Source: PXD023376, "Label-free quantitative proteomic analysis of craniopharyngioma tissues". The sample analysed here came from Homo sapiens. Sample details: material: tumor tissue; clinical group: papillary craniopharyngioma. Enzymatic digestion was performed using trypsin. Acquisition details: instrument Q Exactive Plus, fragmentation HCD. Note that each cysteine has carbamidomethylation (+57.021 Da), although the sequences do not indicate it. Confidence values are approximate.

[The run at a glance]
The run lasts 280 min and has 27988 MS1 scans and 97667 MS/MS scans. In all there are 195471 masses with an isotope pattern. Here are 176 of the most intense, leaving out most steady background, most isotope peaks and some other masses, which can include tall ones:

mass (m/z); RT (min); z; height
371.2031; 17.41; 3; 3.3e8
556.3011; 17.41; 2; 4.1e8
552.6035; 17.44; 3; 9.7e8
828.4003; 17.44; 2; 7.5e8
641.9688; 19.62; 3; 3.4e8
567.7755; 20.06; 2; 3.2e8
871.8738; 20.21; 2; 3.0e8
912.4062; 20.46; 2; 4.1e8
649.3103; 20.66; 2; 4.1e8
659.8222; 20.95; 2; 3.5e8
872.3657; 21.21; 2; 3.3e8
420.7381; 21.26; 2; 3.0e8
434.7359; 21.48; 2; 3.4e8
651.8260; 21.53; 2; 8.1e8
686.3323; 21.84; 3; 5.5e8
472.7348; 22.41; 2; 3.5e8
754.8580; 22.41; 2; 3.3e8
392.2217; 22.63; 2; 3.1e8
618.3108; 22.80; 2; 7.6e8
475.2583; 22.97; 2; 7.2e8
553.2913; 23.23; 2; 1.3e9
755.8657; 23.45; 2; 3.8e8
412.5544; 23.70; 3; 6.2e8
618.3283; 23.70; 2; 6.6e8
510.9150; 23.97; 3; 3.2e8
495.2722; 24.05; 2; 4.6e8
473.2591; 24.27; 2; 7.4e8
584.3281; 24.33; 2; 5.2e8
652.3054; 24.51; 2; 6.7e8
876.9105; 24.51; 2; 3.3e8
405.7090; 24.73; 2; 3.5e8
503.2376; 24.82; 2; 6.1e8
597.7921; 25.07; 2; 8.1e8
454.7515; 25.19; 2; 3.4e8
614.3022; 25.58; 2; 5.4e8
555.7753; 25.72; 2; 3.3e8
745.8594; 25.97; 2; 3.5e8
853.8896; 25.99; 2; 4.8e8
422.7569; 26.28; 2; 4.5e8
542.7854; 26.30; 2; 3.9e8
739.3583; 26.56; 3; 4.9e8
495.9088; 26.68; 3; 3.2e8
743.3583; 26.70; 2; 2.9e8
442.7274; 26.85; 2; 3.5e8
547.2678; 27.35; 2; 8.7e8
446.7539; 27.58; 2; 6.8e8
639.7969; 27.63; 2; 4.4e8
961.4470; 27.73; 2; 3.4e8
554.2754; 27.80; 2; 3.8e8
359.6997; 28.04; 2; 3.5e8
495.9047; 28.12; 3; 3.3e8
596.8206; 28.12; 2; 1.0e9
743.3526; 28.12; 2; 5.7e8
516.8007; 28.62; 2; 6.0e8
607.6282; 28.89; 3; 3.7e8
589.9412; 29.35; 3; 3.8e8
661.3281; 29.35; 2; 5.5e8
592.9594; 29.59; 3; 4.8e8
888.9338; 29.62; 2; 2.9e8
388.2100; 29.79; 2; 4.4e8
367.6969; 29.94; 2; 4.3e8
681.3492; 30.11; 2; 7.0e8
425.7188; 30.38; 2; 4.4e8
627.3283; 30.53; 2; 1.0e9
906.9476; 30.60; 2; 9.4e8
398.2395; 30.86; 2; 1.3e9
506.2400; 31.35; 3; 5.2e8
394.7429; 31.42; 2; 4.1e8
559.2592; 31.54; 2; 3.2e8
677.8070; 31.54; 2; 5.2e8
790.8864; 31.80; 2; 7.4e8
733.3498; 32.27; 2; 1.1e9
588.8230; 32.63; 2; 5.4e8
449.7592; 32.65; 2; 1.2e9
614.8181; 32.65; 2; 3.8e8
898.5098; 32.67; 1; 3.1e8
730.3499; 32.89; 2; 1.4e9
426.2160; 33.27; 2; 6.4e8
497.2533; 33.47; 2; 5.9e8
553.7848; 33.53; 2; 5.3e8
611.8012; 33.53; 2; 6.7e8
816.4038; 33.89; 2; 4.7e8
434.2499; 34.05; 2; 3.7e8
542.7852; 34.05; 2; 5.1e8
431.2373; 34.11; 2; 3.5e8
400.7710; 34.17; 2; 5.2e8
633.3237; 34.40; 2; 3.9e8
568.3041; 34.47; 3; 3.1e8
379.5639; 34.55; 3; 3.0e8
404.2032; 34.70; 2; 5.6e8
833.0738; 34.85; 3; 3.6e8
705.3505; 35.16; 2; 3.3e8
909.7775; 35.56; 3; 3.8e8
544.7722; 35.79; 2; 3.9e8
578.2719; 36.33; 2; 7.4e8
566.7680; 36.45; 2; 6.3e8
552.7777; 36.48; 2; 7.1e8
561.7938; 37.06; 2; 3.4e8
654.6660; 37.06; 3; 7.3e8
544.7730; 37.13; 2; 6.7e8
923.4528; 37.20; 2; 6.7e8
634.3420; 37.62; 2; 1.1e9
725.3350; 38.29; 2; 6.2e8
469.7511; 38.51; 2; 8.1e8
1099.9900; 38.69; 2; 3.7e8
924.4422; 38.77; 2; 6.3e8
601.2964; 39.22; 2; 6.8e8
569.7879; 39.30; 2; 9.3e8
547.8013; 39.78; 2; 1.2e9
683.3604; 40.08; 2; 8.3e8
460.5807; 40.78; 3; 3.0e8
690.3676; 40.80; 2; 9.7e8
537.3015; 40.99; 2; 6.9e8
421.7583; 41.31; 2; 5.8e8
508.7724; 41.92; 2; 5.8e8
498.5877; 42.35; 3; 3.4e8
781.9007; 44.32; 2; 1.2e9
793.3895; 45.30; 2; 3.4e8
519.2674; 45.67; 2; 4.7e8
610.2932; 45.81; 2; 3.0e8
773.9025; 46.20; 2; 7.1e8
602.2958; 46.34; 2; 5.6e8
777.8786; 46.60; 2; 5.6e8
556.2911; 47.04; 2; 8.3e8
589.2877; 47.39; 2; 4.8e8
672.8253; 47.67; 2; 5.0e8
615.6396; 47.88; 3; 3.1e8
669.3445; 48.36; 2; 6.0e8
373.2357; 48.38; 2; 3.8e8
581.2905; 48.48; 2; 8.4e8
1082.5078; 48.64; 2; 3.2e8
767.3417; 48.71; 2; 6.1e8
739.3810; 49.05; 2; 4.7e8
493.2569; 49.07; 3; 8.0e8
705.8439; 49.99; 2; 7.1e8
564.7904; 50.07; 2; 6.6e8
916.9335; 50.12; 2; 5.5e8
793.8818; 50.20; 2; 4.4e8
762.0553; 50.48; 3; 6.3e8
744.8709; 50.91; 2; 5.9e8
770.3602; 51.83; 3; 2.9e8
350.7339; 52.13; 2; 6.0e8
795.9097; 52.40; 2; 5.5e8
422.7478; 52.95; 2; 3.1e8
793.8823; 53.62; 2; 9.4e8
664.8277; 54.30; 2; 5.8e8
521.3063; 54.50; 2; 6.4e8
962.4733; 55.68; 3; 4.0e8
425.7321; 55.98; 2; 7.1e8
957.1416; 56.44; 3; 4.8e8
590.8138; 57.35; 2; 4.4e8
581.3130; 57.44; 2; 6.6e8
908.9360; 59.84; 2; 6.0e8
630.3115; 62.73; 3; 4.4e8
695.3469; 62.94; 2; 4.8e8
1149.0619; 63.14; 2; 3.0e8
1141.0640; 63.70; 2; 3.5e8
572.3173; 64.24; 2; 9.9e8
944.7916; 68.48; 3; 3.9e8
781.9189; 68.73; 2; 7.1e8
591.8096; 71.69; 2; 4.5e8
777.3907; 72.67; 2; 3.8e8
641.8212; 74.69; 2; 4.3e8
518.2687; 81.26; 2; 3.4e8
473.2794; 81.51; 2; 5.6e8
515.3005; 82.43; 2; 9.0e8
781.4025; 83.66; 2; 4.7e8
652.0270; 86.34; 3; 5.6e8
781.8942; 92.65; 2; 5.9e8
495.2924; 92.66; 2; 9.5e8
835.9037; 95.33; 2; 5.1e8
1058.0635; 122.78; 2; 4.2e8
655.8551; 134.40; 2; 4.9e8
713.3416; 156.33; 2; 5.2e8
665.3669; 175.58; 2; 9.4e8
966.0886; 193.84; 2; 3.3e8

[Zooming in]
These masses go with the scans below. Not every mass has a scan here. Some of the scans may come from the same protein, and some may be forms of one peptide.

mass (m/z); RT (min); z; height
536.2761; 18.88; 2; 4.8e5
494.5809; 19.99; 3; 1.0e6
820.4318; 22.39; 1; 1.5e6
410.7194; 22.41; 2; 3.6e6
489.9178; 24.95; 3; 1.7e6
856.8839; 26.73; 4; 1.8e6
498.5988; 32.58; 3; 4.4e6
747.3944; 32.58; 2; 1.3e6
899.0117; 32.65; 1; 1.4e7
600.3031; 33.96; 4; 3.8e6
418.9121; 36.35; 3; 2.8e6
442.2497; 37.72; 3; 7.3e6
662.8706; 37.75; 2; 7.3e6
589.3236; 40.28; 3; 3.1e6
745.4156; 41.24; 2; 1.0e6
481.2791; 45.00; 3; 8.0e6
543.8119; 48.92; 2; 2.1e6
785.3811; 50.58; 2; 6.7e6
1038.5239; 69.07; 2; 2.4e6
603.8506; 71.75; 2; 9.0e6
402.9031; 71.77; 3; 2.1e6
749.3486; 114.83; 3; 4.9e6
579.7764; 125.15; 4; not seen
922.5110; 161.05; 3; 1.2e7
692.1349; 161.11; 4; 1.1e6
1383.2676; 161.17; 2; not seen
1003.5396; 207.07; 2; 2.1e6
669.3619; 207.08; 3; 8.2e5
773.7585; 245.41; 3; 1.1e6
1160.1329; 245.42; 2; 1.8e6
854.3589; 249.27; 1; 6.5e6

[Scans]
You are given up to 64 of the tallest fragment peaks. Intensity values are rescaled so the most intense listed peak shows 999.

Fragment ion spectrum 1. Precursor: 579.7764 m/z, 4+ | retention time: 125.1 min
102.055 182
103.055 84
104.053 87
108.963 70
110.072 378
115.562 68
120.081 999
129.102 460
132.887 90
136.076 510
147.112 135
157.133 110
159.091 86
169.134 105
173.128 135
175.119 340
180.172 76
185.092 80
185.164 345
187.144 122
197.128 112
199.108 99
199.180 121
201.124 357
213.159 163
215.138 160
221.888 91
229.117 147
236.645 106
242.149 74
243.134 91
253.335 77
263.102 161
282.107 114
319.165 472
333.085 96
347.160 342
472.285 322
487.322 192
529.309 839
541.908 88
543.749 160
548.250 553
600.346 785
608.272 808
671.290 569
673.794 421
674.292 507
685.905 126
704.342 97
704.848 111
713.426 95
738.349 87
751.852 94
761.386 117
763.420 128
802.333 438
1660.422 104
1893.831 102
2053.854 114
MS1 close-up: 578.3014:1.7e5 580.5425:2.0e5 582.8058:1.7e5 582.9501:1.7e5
Explained peaks: 175.119: y1 +R, 472.285: y4 +PSI, 236.645: y4++, 529.309: y5 +G, 600.346: y6 +A, 713.426: y7 +I, 763.420: b6, 548.250: b9++ +GCD, 671.290: b11++ +MD, 802.333: b13++ +FD, 242.149: IAG internal, 333.085: GCD internal, 102.055: imm(E), 104.053: imm(M), 110.072: imm(H), 120.081: imm(F)
Leading candidate: REHINLGCDMDFDIAGPSIR
Confidence: good
From: Non-selective voltage-gated ion channel VDAC1 (VDAC1, P21796)

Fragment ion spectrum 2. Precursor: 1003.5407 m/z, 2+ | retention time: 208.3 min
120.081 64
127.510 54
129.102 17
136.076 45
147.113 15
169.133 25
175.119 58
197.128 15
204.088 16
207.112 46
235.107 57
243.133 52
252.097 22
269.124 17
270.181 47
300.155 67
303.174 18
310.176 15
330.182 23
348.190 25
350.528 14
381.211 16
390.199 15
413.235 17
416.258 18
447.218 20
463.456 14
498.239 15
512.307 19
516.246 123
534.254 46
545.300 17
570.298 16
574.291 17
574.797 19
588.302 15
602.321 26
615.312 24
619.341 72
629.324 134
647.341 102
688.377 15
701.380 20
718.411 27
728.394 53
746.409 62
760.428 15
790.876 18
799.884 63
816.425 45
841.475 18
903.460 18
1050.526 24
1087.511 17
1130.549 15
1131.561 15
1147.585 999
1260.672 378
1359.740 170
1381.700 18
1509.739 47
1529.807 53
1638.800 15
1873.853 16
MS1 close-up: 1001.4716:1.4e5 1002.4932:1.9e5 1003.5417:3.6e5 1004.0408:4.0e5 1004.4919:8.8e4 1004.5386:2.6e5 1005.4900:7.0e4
Explained peaks: 175.119: y1 +R, 688.377: y7, 816.425: y9 +GA, 903.460: y10 +S, 1050.526: y11 +F, 1147.585: y12 +P, 574.291: y12++, 1260.672: y13 +L, 1359.740: y14 +V, 235.107: b2 +SF, 348.190: b3 +L, 534.254: b5 +EG, 647.341: b6 +L, 746.409: b7 +V, 1130.549: y12-NH3, 330.182: b3-H2O, 516.246: b5-H2O, 629.324: b6-H2O, 728.394: b7-H2O, 841.475: b8-H2O, 1529.807: b16-H2O, 207.112: a2, 619.341: a6, 718.411: a7, 243.133: LE internal, 270.181: GLV internal, 300.155: LEG internal, 390.199: FLE internal, 120.081: imm(F), 574.797: y12++ 13C, 1131.561: y12-NH3 13C
Leading candidate: SFLEGLVLPFSGAASAQGVR
Confidence: firm
From: Collagen alpha-1(VII) chain (COL7A1, Q02388)

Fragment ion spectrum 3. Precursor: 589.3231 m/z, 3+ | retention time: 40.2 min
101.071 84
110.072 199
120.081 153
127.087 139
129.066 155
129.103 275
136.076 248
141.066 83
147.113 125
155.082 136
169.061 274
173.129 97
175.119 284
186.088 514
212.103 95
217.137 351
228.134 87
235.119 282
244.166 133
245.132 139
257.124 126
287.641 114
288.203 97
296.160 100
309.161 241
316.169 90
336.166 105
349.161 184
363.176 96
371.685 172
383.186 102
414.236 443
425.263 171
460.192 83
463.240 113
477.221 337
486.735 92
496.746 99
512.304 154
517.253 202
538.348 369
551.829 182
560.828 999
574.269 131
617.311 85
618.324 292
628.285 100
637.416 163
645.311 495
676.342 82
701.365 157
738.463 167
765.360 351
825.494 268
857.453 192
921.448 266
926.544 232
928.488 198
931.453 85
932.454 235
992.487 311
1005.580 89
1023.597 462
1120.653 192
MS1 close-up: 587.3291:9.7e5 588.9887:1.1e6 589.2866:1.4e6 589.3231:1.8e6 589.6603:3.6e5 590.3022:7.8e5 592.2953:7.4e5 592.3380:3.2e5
Explained peaks: 175.119: y1 +R, 288.203: y2 +I, 425.263: y3 +H, 538.348: y4 +I, 637.416: y5 +V, 738.463: y6 +T, 825.494: y7 +S, 110.072: imm(H)
Leading candidate: VPHNPAPPMSTVIHIR
Confidence: good
From: Interferon-induced transmembrane protein 2 (IFITM2, Q01629)

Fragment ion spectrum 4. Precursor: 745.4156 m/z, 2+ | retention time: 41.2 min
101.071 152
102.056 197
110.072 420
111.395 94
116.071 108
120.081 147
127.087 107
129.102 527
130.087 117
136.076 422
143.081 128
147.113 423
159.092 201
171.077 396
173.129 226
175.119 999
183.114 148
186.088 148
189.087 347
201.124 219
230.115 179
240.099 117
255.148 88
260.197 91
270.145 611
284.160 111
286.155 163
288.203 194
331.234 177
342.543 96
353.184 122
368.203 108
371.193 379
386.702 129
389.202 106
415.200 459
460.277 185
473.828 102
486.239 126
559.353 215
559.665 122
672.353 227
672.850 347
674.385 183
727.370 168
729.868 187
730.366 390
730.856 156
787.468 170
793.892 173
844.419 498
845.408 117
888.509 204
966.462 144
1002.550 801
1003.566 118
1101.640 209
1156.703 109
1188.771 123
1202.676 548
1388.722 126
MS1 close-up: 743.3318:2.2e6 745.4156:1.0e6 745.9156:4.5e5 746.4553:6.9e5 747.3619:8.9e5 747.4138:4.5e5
Explained peaks: 147.113: y1 +K, 559.353: y5, 674.385: y6 +D, 787.468: y7 +I, 888.509: y8 +T, 1002.550: y9 +N, 1101.640: y10 +V, 1202.676: y11 +T, 189.087: b2 +ST, 389.202: b4 +VT, 672.353: b13++, 129.102: y1-H2O, 130.087: y1-NH3, 171.077: b2-H2O, 270.145: b3-H2O, 371.193: b4-H2O, 672.850: b13++ 13C
Leading candidate: STVTVNTIDLGNKK
Confidence: firm
From: Inositol 1,4,5-trisphosphate-gated calcium channel ITPR2 (ITPR2, Q14571)

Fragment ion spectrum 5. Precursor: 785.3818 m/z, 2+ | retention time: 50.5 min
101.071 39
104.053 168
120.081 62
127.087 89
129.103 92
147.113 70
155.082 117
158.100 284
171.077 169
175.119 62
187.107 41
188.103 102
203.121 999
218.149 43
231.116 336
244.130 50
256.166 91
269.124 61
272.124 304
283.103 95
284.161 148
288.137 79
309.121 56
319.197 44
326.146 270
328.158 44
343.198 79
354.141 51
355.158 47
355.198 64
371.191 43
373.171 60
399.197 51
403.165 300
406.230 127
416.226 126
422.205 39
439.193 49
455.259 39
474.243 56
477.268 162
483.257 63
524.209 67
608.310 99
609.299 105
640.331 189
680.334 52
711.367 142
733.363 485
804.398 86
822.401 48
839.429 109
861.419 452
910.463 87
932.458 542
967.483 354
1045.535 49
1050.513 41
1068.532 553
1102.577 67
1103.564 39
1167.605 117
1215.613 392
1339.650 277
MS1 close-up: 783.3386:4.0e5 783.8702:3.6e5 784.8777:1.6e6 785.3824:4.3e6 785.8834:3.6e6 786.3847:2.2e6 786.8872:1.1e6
Explained peaks: 147.113: y1 +K, 218.149: y2 +A, 319.197: y3 +T, 406.230: y4 +S, 477.268: y5 +A, 640.331: y6 +Y, 711.367: y7 +A, 839.429: y8 +Q, 910.463: y9 +A, 967.483: y10 +G, 1068.532: y11 +T, 1167.605: y12 +V, 1339.650: y14 +GD, 231.116: b2 +MV, 288.137: b3 +G, 403.165: b4 +D, 129.103: y1-H2O, 822.401: y8-NH3, 1050.513: y11-H2O, 203.121: a2, 272.124: VGD internal, 371.191: VGDV internal, 373.171: GDVT internal, 101.071: imm(Q), 104.053: imm(M)
Leading candidate: MVGDVTGAQAYASTAK
Confidence: firm
From: Interferon-induced transmembrane protein 2 (IFITM2, Q01629) (or a close relative)

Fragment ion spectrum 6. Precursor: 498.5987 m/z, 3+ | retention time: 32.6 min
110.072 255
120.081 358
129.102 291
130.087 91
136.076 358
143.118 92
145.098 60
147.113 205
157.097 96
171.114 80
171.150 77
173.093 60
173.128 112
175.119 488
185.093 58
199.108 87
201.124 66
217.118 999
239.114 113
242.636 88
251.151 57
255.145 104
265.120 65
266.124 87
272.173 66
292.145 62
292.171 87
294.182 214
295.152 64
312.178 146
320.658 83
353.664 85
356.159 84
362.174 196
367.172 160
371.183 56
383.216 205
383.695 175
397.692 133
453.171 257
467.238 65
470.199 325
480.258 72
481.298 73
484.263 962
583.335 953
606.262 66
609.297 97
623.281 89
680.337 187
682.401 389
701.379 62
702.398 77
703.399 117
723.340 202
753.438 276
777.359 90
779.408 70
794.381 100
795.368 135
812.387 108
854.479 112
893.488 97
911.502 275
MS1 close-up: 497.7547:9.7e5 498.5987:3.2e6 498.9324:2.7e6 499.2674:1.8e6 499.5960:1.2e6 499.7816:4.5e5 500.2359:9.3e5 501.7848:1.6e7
Explained peaks: 175.119: y1 +R, 312.178: y2 +H, 383.216: y3 +A, 484.263: y4 +T, 242.636: y4++, 583.335: y5 +V, 292.171: y5++, 682.401: y6 +V, 753.438: y7 +A, 854.479: y8 +T, 911.502: y9 +G, 185.093: b2 +PS, 356.159: b4 +GN, 470.199: b5 +N, 812.387: b9, 295.152: y2-NH3, 467.238: y4-NH3, 893.488: y9-H2O, 453.171: b5-NH3, 623.281: b7-NH3, 723.340: b8-H2O, 794.381: b9-H2O, 795.368: b9-NH3, 157.097: a2, 143.118: LG-CO internal, 145.098: TA-CO internal, 171.114: LG internal, 173.093: TA internal, 173.128: VT-CO internal, 201.124: VT internal, 110.072: imm(H)
Leading candidate: PSGNNLGTAVVTAHR
Confidence: firm
From: Collagen alpha-1(VII) chain (COL7A1, Q02388)

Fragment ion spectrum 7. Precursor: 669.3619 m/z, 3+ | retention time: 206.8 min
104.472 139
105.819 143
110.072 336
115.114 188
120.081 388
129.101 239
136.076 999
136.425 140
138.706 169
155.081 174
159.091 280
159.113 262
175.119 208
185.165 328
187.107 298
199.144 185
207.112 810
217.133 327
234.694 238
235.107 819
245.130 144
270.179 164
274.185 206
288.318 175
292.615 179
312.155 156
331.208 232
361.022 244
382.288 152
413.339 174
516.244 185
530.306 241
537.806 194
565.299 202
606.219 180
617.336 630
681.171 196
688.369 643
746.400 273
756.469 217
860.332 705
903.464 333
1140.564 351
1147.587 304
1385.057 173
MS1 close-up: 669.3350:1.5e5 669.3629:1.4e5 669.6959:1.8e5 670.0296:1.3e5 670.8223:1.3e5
Same neutral mass as scan 2, in a different charge state. Shared peaks include scan 2's b2, b7, y1, y7, y10 and y12.
Explained peaks: 175.119: y1 +R, 274.185: y2 +V, 331.208: y3 +G, 530.306: y5 +AQ, 617.336: y6 +S, 688.369: y7 +A, 903.464: y10 +SGA, 1147.587: y12 +PF, 235.107: b2 +SF, 746.400: b7, 565.299: y12-H2O++, 516.244: b5-H2O, 207.112: a2, 217.133: PF-CO internal, 245.130: PF internal, 270.179: GLV internal, 120.081: imm(F)
Leading candidate: SFLEGLVLPFSGAASAQGVR
Confidence: firm
From: Collagen alpha-1(VII) chain (COL7A1, Q02388)

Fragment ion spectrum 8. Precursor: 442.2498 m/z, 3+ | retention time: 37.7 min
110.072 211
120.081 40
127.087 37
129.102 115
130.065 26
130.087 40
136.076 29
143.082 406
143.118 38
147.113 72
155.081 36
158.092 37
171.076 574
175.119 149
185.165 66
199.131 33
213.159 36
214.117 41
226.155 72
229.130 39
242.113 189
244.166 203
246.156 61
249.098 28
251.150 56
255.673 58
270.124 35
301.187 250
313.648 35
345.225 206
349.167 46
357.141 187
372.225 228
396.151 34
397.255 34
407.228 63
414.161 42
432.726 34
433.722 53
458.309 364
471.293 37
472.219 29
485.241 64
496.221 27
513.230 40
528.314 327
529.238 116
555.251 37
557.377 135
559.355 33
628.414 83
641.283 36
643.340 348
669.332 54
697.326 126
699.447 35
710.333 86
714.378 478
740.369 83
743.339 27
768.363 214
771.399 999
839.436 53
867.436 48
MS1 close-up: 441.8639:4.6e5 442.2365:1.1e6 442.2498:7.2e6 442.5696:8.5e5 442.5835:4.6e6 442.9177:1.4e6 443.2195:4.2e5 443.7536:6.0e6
Explained peaks: 175.119: y1 +R, 246.156: y2 +A, 345.225: y3 +V, 458.309: y4 +I, 557.377: y5 +V, 628.414: y6 +A, 699.447: y7 +A, 472.219: b4, 529.238: b5 +G, 313.648: b6++ +P, 697.326: b7 +A, 349.167: b7++, 768.363: b8 +A, 867.436: b9 +V, 158.092: y1-NH3, 229.130: y2-NH3, 669.332: a7, 740.369: a8, 839.436: a9
Leading candidate: GREEGPAAVIVAR
Confidence: firm
From: Collagen alpha-1(VII) chain (COL7A1, Q02388)

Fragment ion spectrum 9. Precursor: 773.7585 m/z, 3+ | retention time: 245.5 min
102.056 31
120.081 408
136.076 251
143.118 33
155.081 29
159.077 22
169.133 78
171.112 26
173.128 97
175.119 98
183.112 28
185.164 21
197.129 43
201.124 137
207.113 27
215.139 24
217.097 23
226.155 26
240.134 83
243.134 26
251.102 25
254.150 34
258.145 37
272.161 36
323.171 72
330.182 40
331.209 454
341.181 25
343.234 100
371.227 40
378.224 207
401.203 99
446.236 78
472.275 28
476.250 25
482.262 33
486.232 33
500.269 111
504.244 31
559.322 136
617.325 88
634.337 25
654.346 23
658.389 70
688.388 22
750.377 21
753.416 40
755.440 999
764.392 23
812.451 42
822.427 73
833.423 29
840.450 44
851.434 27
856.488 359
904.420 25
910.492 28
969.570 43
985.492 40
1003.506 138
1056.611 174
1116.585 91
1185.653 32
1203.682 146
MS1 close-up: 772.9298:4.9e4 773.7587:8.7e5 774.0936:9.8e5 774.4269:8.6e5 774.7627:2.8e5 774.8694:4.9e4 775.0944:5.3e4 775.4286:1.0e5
Explained peaks: 175.119: y1 +R, 331.209: y3 +GV, 446.236: y4 +D, 559.322: y5 +L, 658.389: y6 +V, 755.440: y7 +P, 378.224: y7++, 856.488: y8 +T, 969.570: y9 +L, 1056.611: y10 +S, 1203.682: y11 +F, 910.492: y17++, 201.124: b2 +VT, 258.145: b3 +G, 371.227: b4 +L, 500.269: b5 +E, 654.346: b7 +PG, 753.416: b8 +V, 840.450: b9 +S, 1003.506: b10 +Y, 1116.585: b11 +I, 1185.653: y11-H2O, 183.112: b2-H2O, 240.134: b3-H2O, 482.262: b5-H2O, 822.427: b9-H2O, 985.492: b10-H2O, 173.128: a2, 343.234: a4, 472.275: a5, 812.451: a9, 143.118: GL-CO internal, 155.081: PG internal, 159.077: TG internal, 169.133: PV-CO internal, 171.112: GL internal, 197.129: PV internal, 215.139: LT internal, 243.134: LE internal, 251.102: SY internal, 254.150: PGV internal, 272.161: TGL internal, 341.181: PGVS internal, 401.203: TGLE internal, 504.244: PGVSY internal, 617.325: PGVSYI internal, 102.056: imm(E), 120.081: imm(F), 136.076: imm(Y)
Leading candidate: VTGLEPGVSYIFSLTPVLDGVR
Confidence: firm
From: Collagen alpha-1(VII) chain (COL7A1, Q02388)

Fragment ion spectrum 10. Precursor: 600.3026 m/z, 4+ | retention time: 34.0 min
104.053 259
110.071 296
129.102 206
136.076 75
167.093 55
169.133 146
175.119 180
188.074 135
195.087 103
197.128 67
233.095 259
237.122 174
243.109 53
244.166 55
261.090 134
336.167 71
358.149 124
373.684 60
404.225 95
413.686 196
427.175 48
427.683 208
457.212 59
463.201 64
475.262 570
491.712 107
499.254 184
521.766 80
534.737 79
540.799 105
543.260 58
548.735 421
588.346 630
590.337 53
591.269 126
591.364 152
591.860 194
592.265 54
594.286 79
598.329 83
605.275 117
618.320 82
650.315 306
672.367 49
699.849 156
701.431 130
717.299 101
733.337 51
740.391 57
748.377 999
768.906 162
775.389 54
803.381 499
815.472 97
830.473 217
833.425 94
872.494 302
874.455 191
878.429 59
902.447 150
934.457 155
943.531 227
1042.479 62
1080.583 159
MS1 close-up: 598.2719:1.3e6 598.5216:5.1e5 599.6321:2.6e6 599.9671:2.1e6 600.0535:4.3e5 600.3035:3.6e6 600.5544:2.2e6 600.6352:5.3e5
Explained peaks: 175.119: y1 +R, 618.320: y6, 733.337: y7 +D, 1042.479: y10 +PPD, 650.315: y12++ +TR, 699.849: y13++ +V, 748.377: y14++ +P, 499.254: y14+++, 373.684: b7++, 803.381: b8 +G, 902.447: b9 +V, 336.167: b6-H2O++, 775.389: a8, 874.455: a9
Leading candidate: RVCTTAGGVPVTRPPDDSTSAPR selected as M+1
Confidence: good
From: Collagen alpha-1(VII) chain (COL7A1, Q02388)

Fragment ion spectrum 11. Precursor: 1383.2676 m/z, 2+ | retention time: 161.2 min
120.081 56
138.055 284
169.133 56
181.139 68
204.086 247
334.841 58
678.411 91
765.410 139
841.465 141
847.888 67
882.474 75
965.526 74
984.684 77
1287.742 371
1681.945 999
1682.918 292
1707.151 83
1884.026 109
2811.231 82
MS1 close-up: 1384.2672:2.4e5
Explained peaks: 1287.742: y12, 1681.945: y16, 841.465: y16++, 1884.026: y18 +TT, 765.410: b8-H2O, 965.526: b10-H2O
Leading candidate: EGTPVSIVVTTPPEAPPALGTLHVVQR
Confidence: tentative
From: Collagen alpha-1(VII) chain (COL7A1, Q02388), if the peptide is right

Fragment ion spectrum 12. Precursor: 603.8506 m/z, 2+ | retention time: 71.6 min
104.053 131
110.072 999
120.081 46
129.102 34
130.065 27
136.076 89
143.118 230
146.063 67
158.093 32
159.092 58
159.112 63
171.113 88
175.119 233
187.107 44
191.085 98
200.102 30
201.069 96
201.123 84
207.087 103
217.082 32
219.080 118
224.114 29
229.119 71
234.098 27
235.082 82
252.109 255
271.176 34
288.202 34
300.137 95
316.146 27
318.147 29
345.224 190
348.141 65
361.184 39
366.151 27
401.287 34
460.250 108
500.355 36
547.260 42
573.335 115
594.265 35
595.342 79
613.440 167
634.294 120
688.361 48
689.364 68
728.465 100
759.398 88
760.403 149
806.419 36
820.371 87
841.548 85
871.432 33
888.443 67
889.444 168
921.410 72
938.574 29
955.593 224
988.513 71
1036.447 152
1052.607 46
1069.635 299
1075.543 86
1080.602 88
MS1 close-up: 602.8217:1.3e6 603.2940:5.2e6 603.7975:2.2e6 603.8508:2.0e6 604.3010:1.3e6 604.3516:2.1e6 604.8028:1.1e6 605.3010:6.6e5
Explained peaks: 175.119: y1 +R, 288.202: y2 +I, 401.287: y3 +I, 500.355: y4 +V, 613.440: y5 +L, 728.465: y6 +D, 841.548: y7 +L, 955.593: y8 +N, 1069.635: y9 +N, 252.109: b2 +HN, 366.151: b3 +N, 594.265: b5 +LD, 806.419: b7 +LV, 460.250: b8++ +I, 158.093: y1-NH3, 271.176: y2-NH3, 938.574: y8-NH3, 1052.607: y9-NH3, 234.098: b2-H2O, 235.082: b2-NH3, 348.141: b3-H2O, 224.114: a2, 595.342: p-NH3++, 201.123: LD-CO internal, 229.119: LD internal, 110.072: imm(H)
Leading candidate: HNNLDLVIIR
Confidence: firm
From: Isocitrate dehydrogenase [NAD] subunit beta, mitochondrial (IDH3B, O43837)

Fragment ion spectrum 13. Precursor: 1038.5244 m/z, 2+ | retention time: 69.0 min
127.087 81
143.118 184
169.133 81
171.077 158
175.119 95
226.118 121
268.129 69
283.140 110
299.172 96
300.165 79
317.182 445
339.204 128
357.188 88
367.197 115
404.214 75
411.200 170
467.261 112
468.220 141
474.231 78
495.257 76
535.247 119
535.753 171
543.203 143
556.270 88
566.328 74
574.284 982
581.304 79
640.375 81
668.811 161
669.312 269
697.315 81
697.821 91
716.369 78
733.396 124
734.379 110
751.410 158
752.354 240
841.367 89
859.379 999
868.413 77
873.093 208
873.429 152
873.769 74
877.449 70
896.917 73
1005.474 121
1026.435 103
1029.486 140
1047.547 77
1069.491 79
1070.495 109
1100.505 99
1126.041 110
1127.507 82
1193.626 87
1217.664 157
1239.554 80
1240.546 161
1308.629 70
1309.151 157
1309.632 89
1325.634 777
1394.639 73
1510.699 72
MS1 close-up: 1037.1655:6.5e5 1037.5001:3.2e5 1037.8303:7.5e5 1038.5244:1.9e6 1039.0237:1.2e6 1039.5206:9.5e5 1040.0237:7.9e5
Explained peaks: 317.182: y3 +P[Oxidation]GK, 404.214: y4 +S, 574.284: y6 +P[Oxidation]G, 859.379: y9 +P[Oxidation]GD, 1029.486: y11 +GI, 1325.634: y15, 1510.699: y17 +GQ, 868.413: y19++ +PQ, 896.917: y20++ +G, 566.328: b6, 751.410: b8 +GQ, 1217.664: b14, 299.172: y3-H2O, 556.270: y6-H2O, 841.367: y9-H2O, 733.396: b8-H2O, 734.379: b8-NH3, 143.118: a2, 171.077: P[Oxidation]G internal, 226.118: PQ internal, 283.140: GPQ internal, 411.200: PQGQ internal, 467.261: PGAAGI internal, 543.203: P[Oxidation]GDP[Oxidation]GS internal
Leading candidate: GLLGPQGQPGAAGIP[Oxidation]GDP[Oxidation]GSP[Oxidation]GK
Confidence: tentative
From: Collagen alpha-1(VII) chain (COL7A1, Q02388), if the peptide is right

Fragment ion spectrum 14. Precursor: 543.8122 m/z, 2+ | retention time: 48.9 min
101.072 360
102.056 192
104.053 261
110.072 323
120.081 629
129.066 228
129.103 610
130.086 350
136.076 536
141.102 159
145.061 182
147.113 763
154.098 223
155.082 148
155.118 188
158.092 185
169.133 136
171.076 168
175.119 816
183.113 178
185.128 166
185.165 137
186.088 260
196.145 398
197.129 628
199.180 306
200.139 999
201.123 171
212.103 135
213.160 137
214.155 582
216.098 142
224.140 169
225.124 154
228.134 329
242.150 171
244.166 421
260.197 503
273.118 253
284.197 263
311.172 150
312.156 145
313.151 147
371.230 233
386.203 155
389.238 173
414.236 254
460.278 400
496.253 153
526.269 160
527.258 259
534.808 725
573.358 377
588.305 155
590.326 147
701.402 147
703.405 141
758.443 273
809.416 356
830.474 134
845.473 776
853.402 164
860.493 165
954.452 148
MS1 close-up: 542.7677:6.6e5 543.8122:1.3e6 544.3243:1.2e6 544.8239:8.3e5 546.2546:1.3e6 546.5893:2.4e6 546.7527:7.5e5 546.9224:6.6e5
Explained peaks: 147.113: y1 +K, 260.197: y2 +L, 389.238: y3 +E, 460.278: y4 +A, 573.358: y5 +L, 758.443: y7 +GQ, 845.473: y8 +S, 242.150: b2 +QL, 386.203: b4 +SG, 129.103: y1-H2O, 130.086: y1-NH3, 371.230: y3-H2O, 414.236: y8-H2O++, 224.140: b2-H2O, 225.124: b2-NH3, 311.172: b3-H2O, 312.156: b3-NH3, 496.253: b5-H2O, 809.416: b8-H2O, 101.072: a1, 214.155: a2, 534.808: p-H2O++, 273.118: SGQ internal, 102.056: imm(E)
Leading candidate: QLSGQLAELK
Confidence: firm
From: Inositol 1,4,5-trisphosphate-gated calcium channel ITPR2 (ITPR2, Q14571)

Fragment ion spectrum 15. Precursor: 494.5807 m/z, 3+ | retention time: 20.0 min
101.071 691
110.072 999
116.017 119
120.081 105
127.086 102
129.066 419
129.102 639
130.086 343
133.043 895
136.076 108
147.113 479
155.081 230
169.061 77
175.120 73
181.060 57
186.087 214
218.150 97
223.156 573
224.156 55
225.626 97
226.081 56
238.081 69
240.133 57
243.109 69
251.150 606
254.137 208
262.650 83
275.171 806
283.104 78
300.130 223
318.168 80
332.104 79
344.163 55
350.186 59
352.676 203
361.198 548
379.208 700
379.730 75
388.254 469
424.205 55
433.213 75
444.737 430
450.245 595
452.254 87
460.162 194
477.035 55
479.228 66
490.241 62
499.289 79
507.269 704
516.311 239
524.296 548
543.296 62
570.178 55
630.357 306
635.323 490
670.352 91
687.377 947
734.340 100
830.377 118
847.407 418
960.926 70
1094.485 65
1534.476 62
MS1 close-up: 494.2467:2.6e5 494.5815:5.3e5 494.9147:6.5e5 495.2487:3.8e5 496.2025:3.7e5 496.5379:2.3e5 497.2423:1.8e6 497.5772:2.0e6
Explained peaks: 147.113: y1 +K, 218.150: y2 +A, 275.171: y3 +G, 388.254: y4 +I, 516.311: y5 +Q, 630.357: y6 +N, 687.377: y7 +G, 847.407: y8 +C, 424.205: y8++, 251.150: b2 +HI, 379.208: b3 +Q, 450.245: b4 +A, 225.626: b4++, 507.269: b5 +G, 254.137: b5++, 635.323: b6 +Q, 318.168: b6++, 1094.485: b10, 129.102: y1-H2O, 130.086: y1-NH3, 499.289: y5-NH3, 670.352: y7-NH3, 830.377: y8-NH3, 361.198: b3-H2O, 433.213: b4-NH3, 490.241: b5-NH3, 223.156: a2, 129.066: AG internal, 186.087: GQ internal, 243.109: NQ internal, 300.130: GNQ internal, 332.104: CGN internal, 460.162: QCGN internal, 101.071: imm(Q), 110.072: imm(H), 133.043: imm(C(cam))
Leading candidate: HIQAGQCGNQIGAK
Confidence: tentative
Not ruled out: HLQAGQCGNQIGAK (tentative)
From: Tubulin beta chain (TUBB, P07437) (or a close relative)

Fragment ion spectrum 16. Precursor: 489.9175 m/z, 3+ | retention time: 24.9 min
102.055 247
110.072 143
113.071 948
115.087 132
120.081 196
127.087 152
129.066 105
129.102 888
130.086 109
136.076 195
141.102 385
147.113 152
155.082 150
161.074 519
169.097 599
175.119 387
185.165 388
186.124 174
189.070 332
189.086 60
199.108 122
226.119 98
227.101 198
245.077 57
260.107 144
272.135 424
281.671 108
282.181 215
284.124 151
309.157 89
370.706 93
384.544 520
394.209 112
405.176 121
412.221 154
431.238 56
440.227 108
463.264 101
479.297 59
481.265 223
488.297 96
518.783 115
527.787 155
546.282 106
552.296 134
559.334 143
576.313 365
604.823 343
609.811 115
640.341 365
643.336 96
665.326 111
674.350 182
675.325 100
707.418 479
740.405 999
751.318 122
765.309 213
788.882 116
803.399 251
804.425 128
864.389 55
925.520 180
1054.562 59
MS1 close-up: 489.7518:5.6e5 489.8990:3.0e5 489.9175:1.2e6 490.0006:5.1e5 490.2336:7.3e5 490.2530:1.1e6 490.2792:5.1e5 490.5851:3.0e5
Explained peaks: 175.119: y1 +R, 740.405: y7, 370.706: y7++, 925.520: y9 +GK, 463.264: y9++, 1054.562: y10 +E, 527.787: y10++, 576.313: y11++ +P, 604.823: y12++ +G, 640.341: y13++ +A, 189.070: b2 +GM, 260.107: b3 +A, 440.227: y4-NH3, 518.783: y10-H2O++, 161.074: a2, 226.119: AGP internal, 284.124: GPE internal, 412.221: PEGK internal, 102.055: imm(E)
Leading candidate: GMAGPEGKP[Oxidation]GLQGPR
Confidence: fair
From: Collagen alpha-1(VII) chain (COL7A1, Q02388), if the peptide is right

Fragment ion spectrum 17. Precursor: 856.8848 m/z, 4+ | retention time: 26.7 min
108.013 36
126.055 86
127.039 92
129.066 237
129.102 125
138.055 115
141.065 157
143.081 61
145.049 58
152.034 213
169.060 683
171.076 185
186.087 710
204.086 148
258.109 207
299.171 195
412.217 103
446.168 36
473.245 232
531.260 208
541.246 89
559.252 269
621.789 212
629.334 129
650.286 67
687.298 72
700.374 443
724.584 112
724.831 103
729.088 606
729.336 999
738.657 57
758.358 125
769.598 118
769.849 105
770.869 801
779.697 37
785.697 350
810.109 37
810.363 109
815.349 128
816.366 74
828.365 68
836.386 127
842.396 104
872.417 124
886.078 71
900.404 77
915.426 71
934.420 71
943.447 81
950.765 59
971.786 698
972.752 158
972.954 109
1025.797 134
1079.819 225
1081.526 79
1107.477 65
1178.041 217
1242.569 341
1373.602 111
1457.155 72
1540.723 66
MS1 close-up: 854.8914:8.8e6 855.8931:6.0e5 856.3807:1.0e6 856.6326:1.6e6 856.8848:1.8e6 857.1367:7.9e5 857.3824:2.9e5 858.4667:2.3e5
Explained peaks: no assignments
Leading candidate: no reliable match

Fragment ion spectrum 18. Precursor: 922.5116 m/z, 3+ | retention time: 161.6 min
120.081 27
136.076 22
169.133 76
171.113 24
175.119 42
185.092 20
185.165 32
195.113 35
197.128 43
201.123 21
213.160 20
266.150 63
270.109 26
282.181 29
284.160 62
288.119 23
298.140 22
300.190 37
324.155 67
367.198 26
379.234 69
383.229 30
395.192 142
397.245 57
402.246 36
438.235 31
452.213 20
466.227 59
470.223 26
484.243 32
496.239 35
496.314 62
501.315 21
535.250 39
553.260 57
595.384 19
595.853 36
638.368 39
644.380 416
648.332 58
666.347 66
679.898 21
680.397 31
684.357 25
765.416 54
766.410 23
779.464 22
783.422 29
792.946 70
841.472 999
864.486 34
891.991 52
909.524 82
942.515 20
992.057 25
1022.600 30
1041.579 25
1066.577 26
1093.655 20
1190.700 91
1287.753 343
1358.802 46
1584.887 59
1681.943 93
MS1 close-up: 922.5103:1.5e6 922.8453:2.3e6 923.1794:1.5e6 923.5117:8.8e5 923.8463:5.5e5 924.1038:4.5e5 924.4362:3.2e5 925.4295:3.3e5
Explained peaks: 175.119: y1 +R, 402.246: y3 +VQ, 501.315: y4 +V, 638.368: y5 +H, 909.524: y8 +GTL, 1022.600: y9 +L, 1093.655: y10 +A, 1190.700: y11 +P, 595.853: y11++, 1287.753: y12 +P, 644.380: y12++, 1358.802: y13 +A, 679.898: y13++, 1584.887: y15 +PE, 792.946: y15++, 1681.943: y16 +P, 841.472: y16++, 891.991: y17++ +T, 942.515: y18++ +T, 992.057: y19++ +V, 1041.579: y20++ +V, 288.119: b3 +EGT, 484.243: b5 +PV, 684.357: b7 +SI, 783.422: b8 +V, 270.109: b3-H2O, 466.227: b5-H2O, 553.260: b6-H2O, 666.347: b7-H2O, 765.416: b8-H2O, 864.486: b9-H2O, 1066.577: b11-H2O, 169.133: PV-CO internal, 171.113: LG internal, 185.165: IV-CO internal, 195.113: PP internal, 197.128: PV internal, 201.123: SI internal, 213.160: IV internal, 266.150: APP internal, 282.181: PAL internal, 284.160: PVS internal, 298.140: PEA internal, 300.190: VSI internal, 324.155: PPE internal, 379.234: PPAL internal, 395.192: PPEA internal, 397.245: PVSI internal, 496.314: PVSIV internal, 595.384: PVSIVV internal, 680.397: y13++ 13C
Leading candidate: EGTPVSIVVTTPPEAPPALGTLHVVQR
Confidence: firm
From: Collagen alpha-1(VII) chain (COL7A1, Q02388)

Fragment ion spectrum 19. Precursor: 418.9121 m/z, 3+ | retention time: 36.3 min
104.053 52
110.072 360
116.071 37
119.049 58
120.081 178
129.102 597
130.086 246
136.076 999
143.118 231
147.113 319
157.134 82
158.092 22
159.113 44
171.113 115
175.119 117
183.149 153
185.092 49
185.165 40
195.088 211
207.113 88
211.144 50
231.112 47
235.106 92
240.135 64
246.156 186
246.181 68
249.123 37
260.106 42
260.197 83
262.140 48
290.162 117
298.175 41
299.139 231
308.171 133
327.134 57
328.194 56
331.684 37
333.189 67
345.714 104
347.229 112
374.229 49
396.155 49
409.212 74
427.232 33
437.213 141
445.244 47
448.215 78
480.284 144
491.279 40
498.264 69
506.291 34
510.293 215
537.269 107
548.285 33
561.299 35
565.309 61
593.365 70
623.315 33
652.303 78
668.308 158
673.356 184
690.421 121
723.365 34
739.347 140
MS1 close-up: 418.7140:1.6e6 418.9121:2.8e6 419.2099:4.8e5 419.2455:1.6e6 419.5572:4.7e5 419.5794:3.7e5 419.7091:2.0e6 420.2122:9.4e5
Explained peaks: 147.113: y1 +K, 246.181: y2 +V, 480.284: y4 +SF, 593.365: y5 +I, 690.421: y6 +P, 345.714: y6++, 195.088: b2 +HG, 308.171: b3 +L, 437.213: b4 +E, 565.309: b5 +K, 331.684: b6++ +P, 129.102: y1-H2O, 130.086: y1-NH3, 290.162: b3-H2O, 548.285: b5-NH3, 298.175: PIS internal, 445.244: PISF internal, 110.072: imm(H), 120.081: imm(F)
Leading candidate: HGLEKPISFVK
Confidence: firm
From: NBAS subunit of NRZ tethering complex (NBAS, A2RRP1)

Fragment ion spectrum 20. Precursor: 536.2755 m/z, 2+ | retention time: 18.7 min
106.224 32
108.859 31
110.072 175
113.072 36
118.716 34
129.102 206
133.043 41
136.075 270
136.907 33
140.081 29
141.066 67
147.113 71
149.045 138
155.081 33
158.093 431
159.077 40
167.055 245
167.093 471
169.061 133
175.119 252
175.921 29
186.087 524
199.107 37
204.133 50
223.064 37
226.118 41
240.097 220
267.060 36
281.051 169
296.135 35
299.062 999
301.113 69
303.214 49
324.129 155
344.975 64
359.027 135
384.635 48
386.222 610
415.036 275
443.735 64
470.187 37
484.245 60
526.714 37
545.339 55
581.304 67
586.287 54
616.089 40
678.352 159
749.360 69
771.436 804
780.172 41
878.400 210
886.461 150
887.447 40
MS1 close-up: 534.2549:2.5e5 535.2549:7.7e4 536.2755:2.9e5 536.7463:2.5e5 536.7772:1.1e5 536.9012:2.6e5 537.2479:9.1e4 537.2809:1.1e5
Explained peaks: 175.119: y1 +R, 303.214: y2 +K, 545.339: y4 +EL, 771.436: y6 +PE, 386.222: y6++, 886.461: y7 +D, 443.735: y7++, 186.087: b2 +NA, 301.113: b3 +D, 169.061: b2-NH3, 158.093: a2
Leading candidate: NADPEELKR
Confidence: firm
From: Collagen alpha-1(VII) chain (COL7A1, Q02388)

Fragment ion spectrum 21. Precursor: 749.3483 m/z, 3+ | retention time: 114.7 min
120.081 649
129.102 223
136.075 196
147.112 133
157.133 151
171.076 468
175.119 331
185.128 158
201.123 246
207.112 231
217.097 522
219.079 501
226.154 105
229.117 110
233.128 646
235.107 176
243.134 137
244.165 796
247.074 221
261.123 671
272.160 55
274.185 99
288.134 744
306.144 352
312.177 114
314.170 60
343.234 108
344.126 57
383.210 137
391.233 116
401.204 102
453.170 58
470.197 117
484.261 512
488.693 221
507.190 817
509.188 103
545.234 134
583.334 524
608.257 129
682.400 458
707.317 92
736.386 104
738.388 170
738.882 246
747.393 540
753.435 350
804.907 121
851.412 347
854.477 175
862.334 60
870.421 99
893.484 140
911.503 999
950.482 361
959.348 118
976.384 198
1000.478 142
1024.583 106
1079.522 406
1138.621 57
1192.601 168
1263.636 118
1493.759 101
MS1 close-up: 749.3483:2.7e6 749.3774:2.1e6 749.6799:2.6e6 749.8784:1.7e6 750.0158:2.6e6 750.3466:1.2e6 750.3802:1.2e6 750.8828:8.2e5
Compared with scan 6, the neutral mass is about 752.25 Da heavier. The peaks in common include scan 6's y2, y3, y4, y5, y6, y7, y8 and y9.
Explained peaks: 175.119: y1 +R, 312.177: y2 +H, 383.210: y3 +A, 484.261: y4 +T, 583.334: y5 +V, 682.400: y6 +V, 753.435: y7 +A, 854.477: y8 +T, 911.503: y9 +G, 1024.583: y10 +L, 1138.621: y11 +N, 1493.759: y15, 747.393: y15++, 804.907: y16++ +D, 870.421: y17++ +M, 1000.478: y19++ +PY, 247.074: b2 +DM, 344.126: b3 +P, 507.190: b4 +Y, 893.484: y9-H2O, 738.388: y15-H2O++, 738.882: y15-NH3++, 219.079: a2, 201.123: VT internal, 233.128: PY-CO internal, 261.123: PY internal, 272.160: LGT internal, 470.197: PSGNN internal, 136.075: imm(Y)
Leading candidate: DMPYMDPSGNNLGTAVVTAHR
Confidence: firm
From: Collagen alpha-1(VII) chain (COL7A1, Q02388)

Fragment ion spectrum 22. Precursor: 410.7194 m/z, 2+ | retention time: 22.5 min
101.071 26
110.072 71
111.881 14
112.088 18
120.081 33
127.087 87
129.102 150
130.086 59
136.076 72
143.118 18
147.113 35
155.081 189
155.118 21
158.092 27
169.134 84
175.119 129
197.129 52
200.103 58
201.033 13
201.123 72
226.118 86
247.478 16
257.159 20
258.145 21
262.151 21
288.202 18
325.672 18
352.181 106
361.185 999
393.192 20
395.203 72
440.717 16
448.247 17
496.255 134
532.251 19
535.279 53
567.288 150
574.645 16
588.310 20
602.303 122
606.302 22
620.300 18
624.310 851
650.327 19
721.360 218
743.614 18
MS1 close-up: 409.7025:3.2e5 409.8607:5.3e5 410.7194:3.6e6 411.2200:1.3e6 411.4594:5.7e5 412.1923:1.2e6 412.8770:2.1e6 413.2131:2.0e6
Explained peaks: 175.119: y1 +R, 395.203: y3 +GY, 496.255: y4 +T, 567.288: y5 +A, 624.310: y6 +G, 721.360: y7 +P, 361.185: y7++, 197.129: b2 +VP, 158.092: y1-NH3, 606.302: y6-H2O, 352.181: y7-H2O++, 169.134: a2, 127.087: PG-CO internal, 155.081: PG internal, 226.118: PGA internal, 112.088: imm(R-NH3), 136.076: imm(Y)
Leading candidate: VPGATGYR
Confidence: firm
From: Collagen alpha-1(VII) chain (COL7A1, Q02388)

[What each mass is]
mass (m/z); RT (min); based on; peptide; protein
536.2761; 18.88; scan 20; NADPEELKR; COL7A1
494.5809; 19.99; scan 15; HIQAGQCGNQIGAK (I or L uncertain); TUBB (or a close relative)
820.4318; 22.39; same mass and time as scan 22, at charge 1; VPGATGYR; COL7A1
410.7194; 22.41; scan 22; VPGATGYR; COL7A1
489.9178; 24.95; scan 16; GMAGPEGKP[Oxidation]GLQGPR (uncertain); COL7A1, if the peptide is right
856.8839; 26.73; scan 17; unassigned; -
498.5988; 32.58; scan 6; PSGNNLGTAVVTAHR; COL7A1
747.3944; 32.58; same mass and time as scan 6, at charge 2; PSGNNLGTAVVTAHR; COL7A1
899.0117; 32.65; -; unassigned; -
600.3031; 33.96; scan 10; RVCTTAGGVPVTRPPDDSTSAPR selected as M+1; COL7A1
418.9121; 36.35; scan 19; HGLEKPISFVK; NBAS
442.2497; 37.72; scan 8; GREEGPAAVIVAR; COL7A1
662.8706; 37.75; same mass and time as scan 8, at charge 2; GREEGPAAVIVAR; COL7A1
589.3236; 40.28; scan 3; VPHNPAPPMSTVIHIR; IFITM2
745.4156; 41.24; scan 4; STVTVNTIDLGNKK; ITPR2
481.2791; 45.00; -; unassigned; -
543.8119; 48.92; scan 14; QLSGQLAELK; ITPR2
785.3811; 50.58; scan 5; MVGDVTGAQAYASTAK; IFITM2 (or a close relative)
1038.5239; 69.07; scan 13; GLLGPQGQPGAAGIP[Oxidation]GDP[Oxidation]GSP[Oxidation]GK (only a guess); COL7A1, if the peptide is right
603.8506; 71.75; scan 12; HNNLDLVIIR; IDH3B
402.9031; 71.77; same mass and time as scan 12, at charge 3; HNNLDLVIIR; IDH3B
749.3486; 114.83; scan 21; DMPYMDPSGNNLGTAVVTAHR; COL7A1
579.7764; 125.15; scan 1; REHINLGCDMDFDIAGPSIR; VDAC1
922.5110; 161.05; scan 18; EGTPVSIVVTTPPEAPPALGTLHVVQR; COL7A1
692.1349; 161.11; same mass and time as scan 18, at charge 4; EGTPVSIVVTTPPEAPPALGTLHVVQR; COL7A1
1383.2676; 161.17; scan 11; EGTPVSIVVTTPPEAPPALGTLHVVQR (uncertain); COL7A1, if the peptide is right
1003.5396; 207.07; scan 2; SFLEGLVLPFSGAASAQGVR; COL7A1
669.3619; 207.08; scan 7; SFLEGLVLPFSGAASAQGVR; COL7A1
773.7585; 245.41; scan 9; VTGLEPGVSYIFSLTPVLDGVR; COL7A1
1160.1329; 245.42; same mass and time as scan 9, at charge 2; VTGLEPGVSYIFSLTPVLDGVR; COL7A1
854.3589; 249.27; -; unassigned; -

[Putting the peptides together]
- Scans 2, 6, 7, 8, 9, 10, 18, 20, 21 and 22: 9 peptides of Collagen alpha-1(VII) chain (COL7A1, Q02388). These scans cover residues 59-78, 177-185, 214-236, 350-357, 670-682, 852-878, 1015-1036 and 1123-1143 of its 2944 residues. Scans 11, 13 and 16 may belong here too.
- Scans 3 and 5: 2 peptides of Interferon-induced transmembrane protein 2 (IFITM2, Q01629). These scans cover residues 33-48 and 88-103 of its 132 residues. 1 of the peptides could also come from a close relative.
- Scans 4 and 14: 2 peptides of Inositol 1,4,5-trisphosphate-gated calcium channel ITPR2 (ITPR2, Q14571). These scans cover residues 1823-1836 and 2662-2671 of its 2701 residues.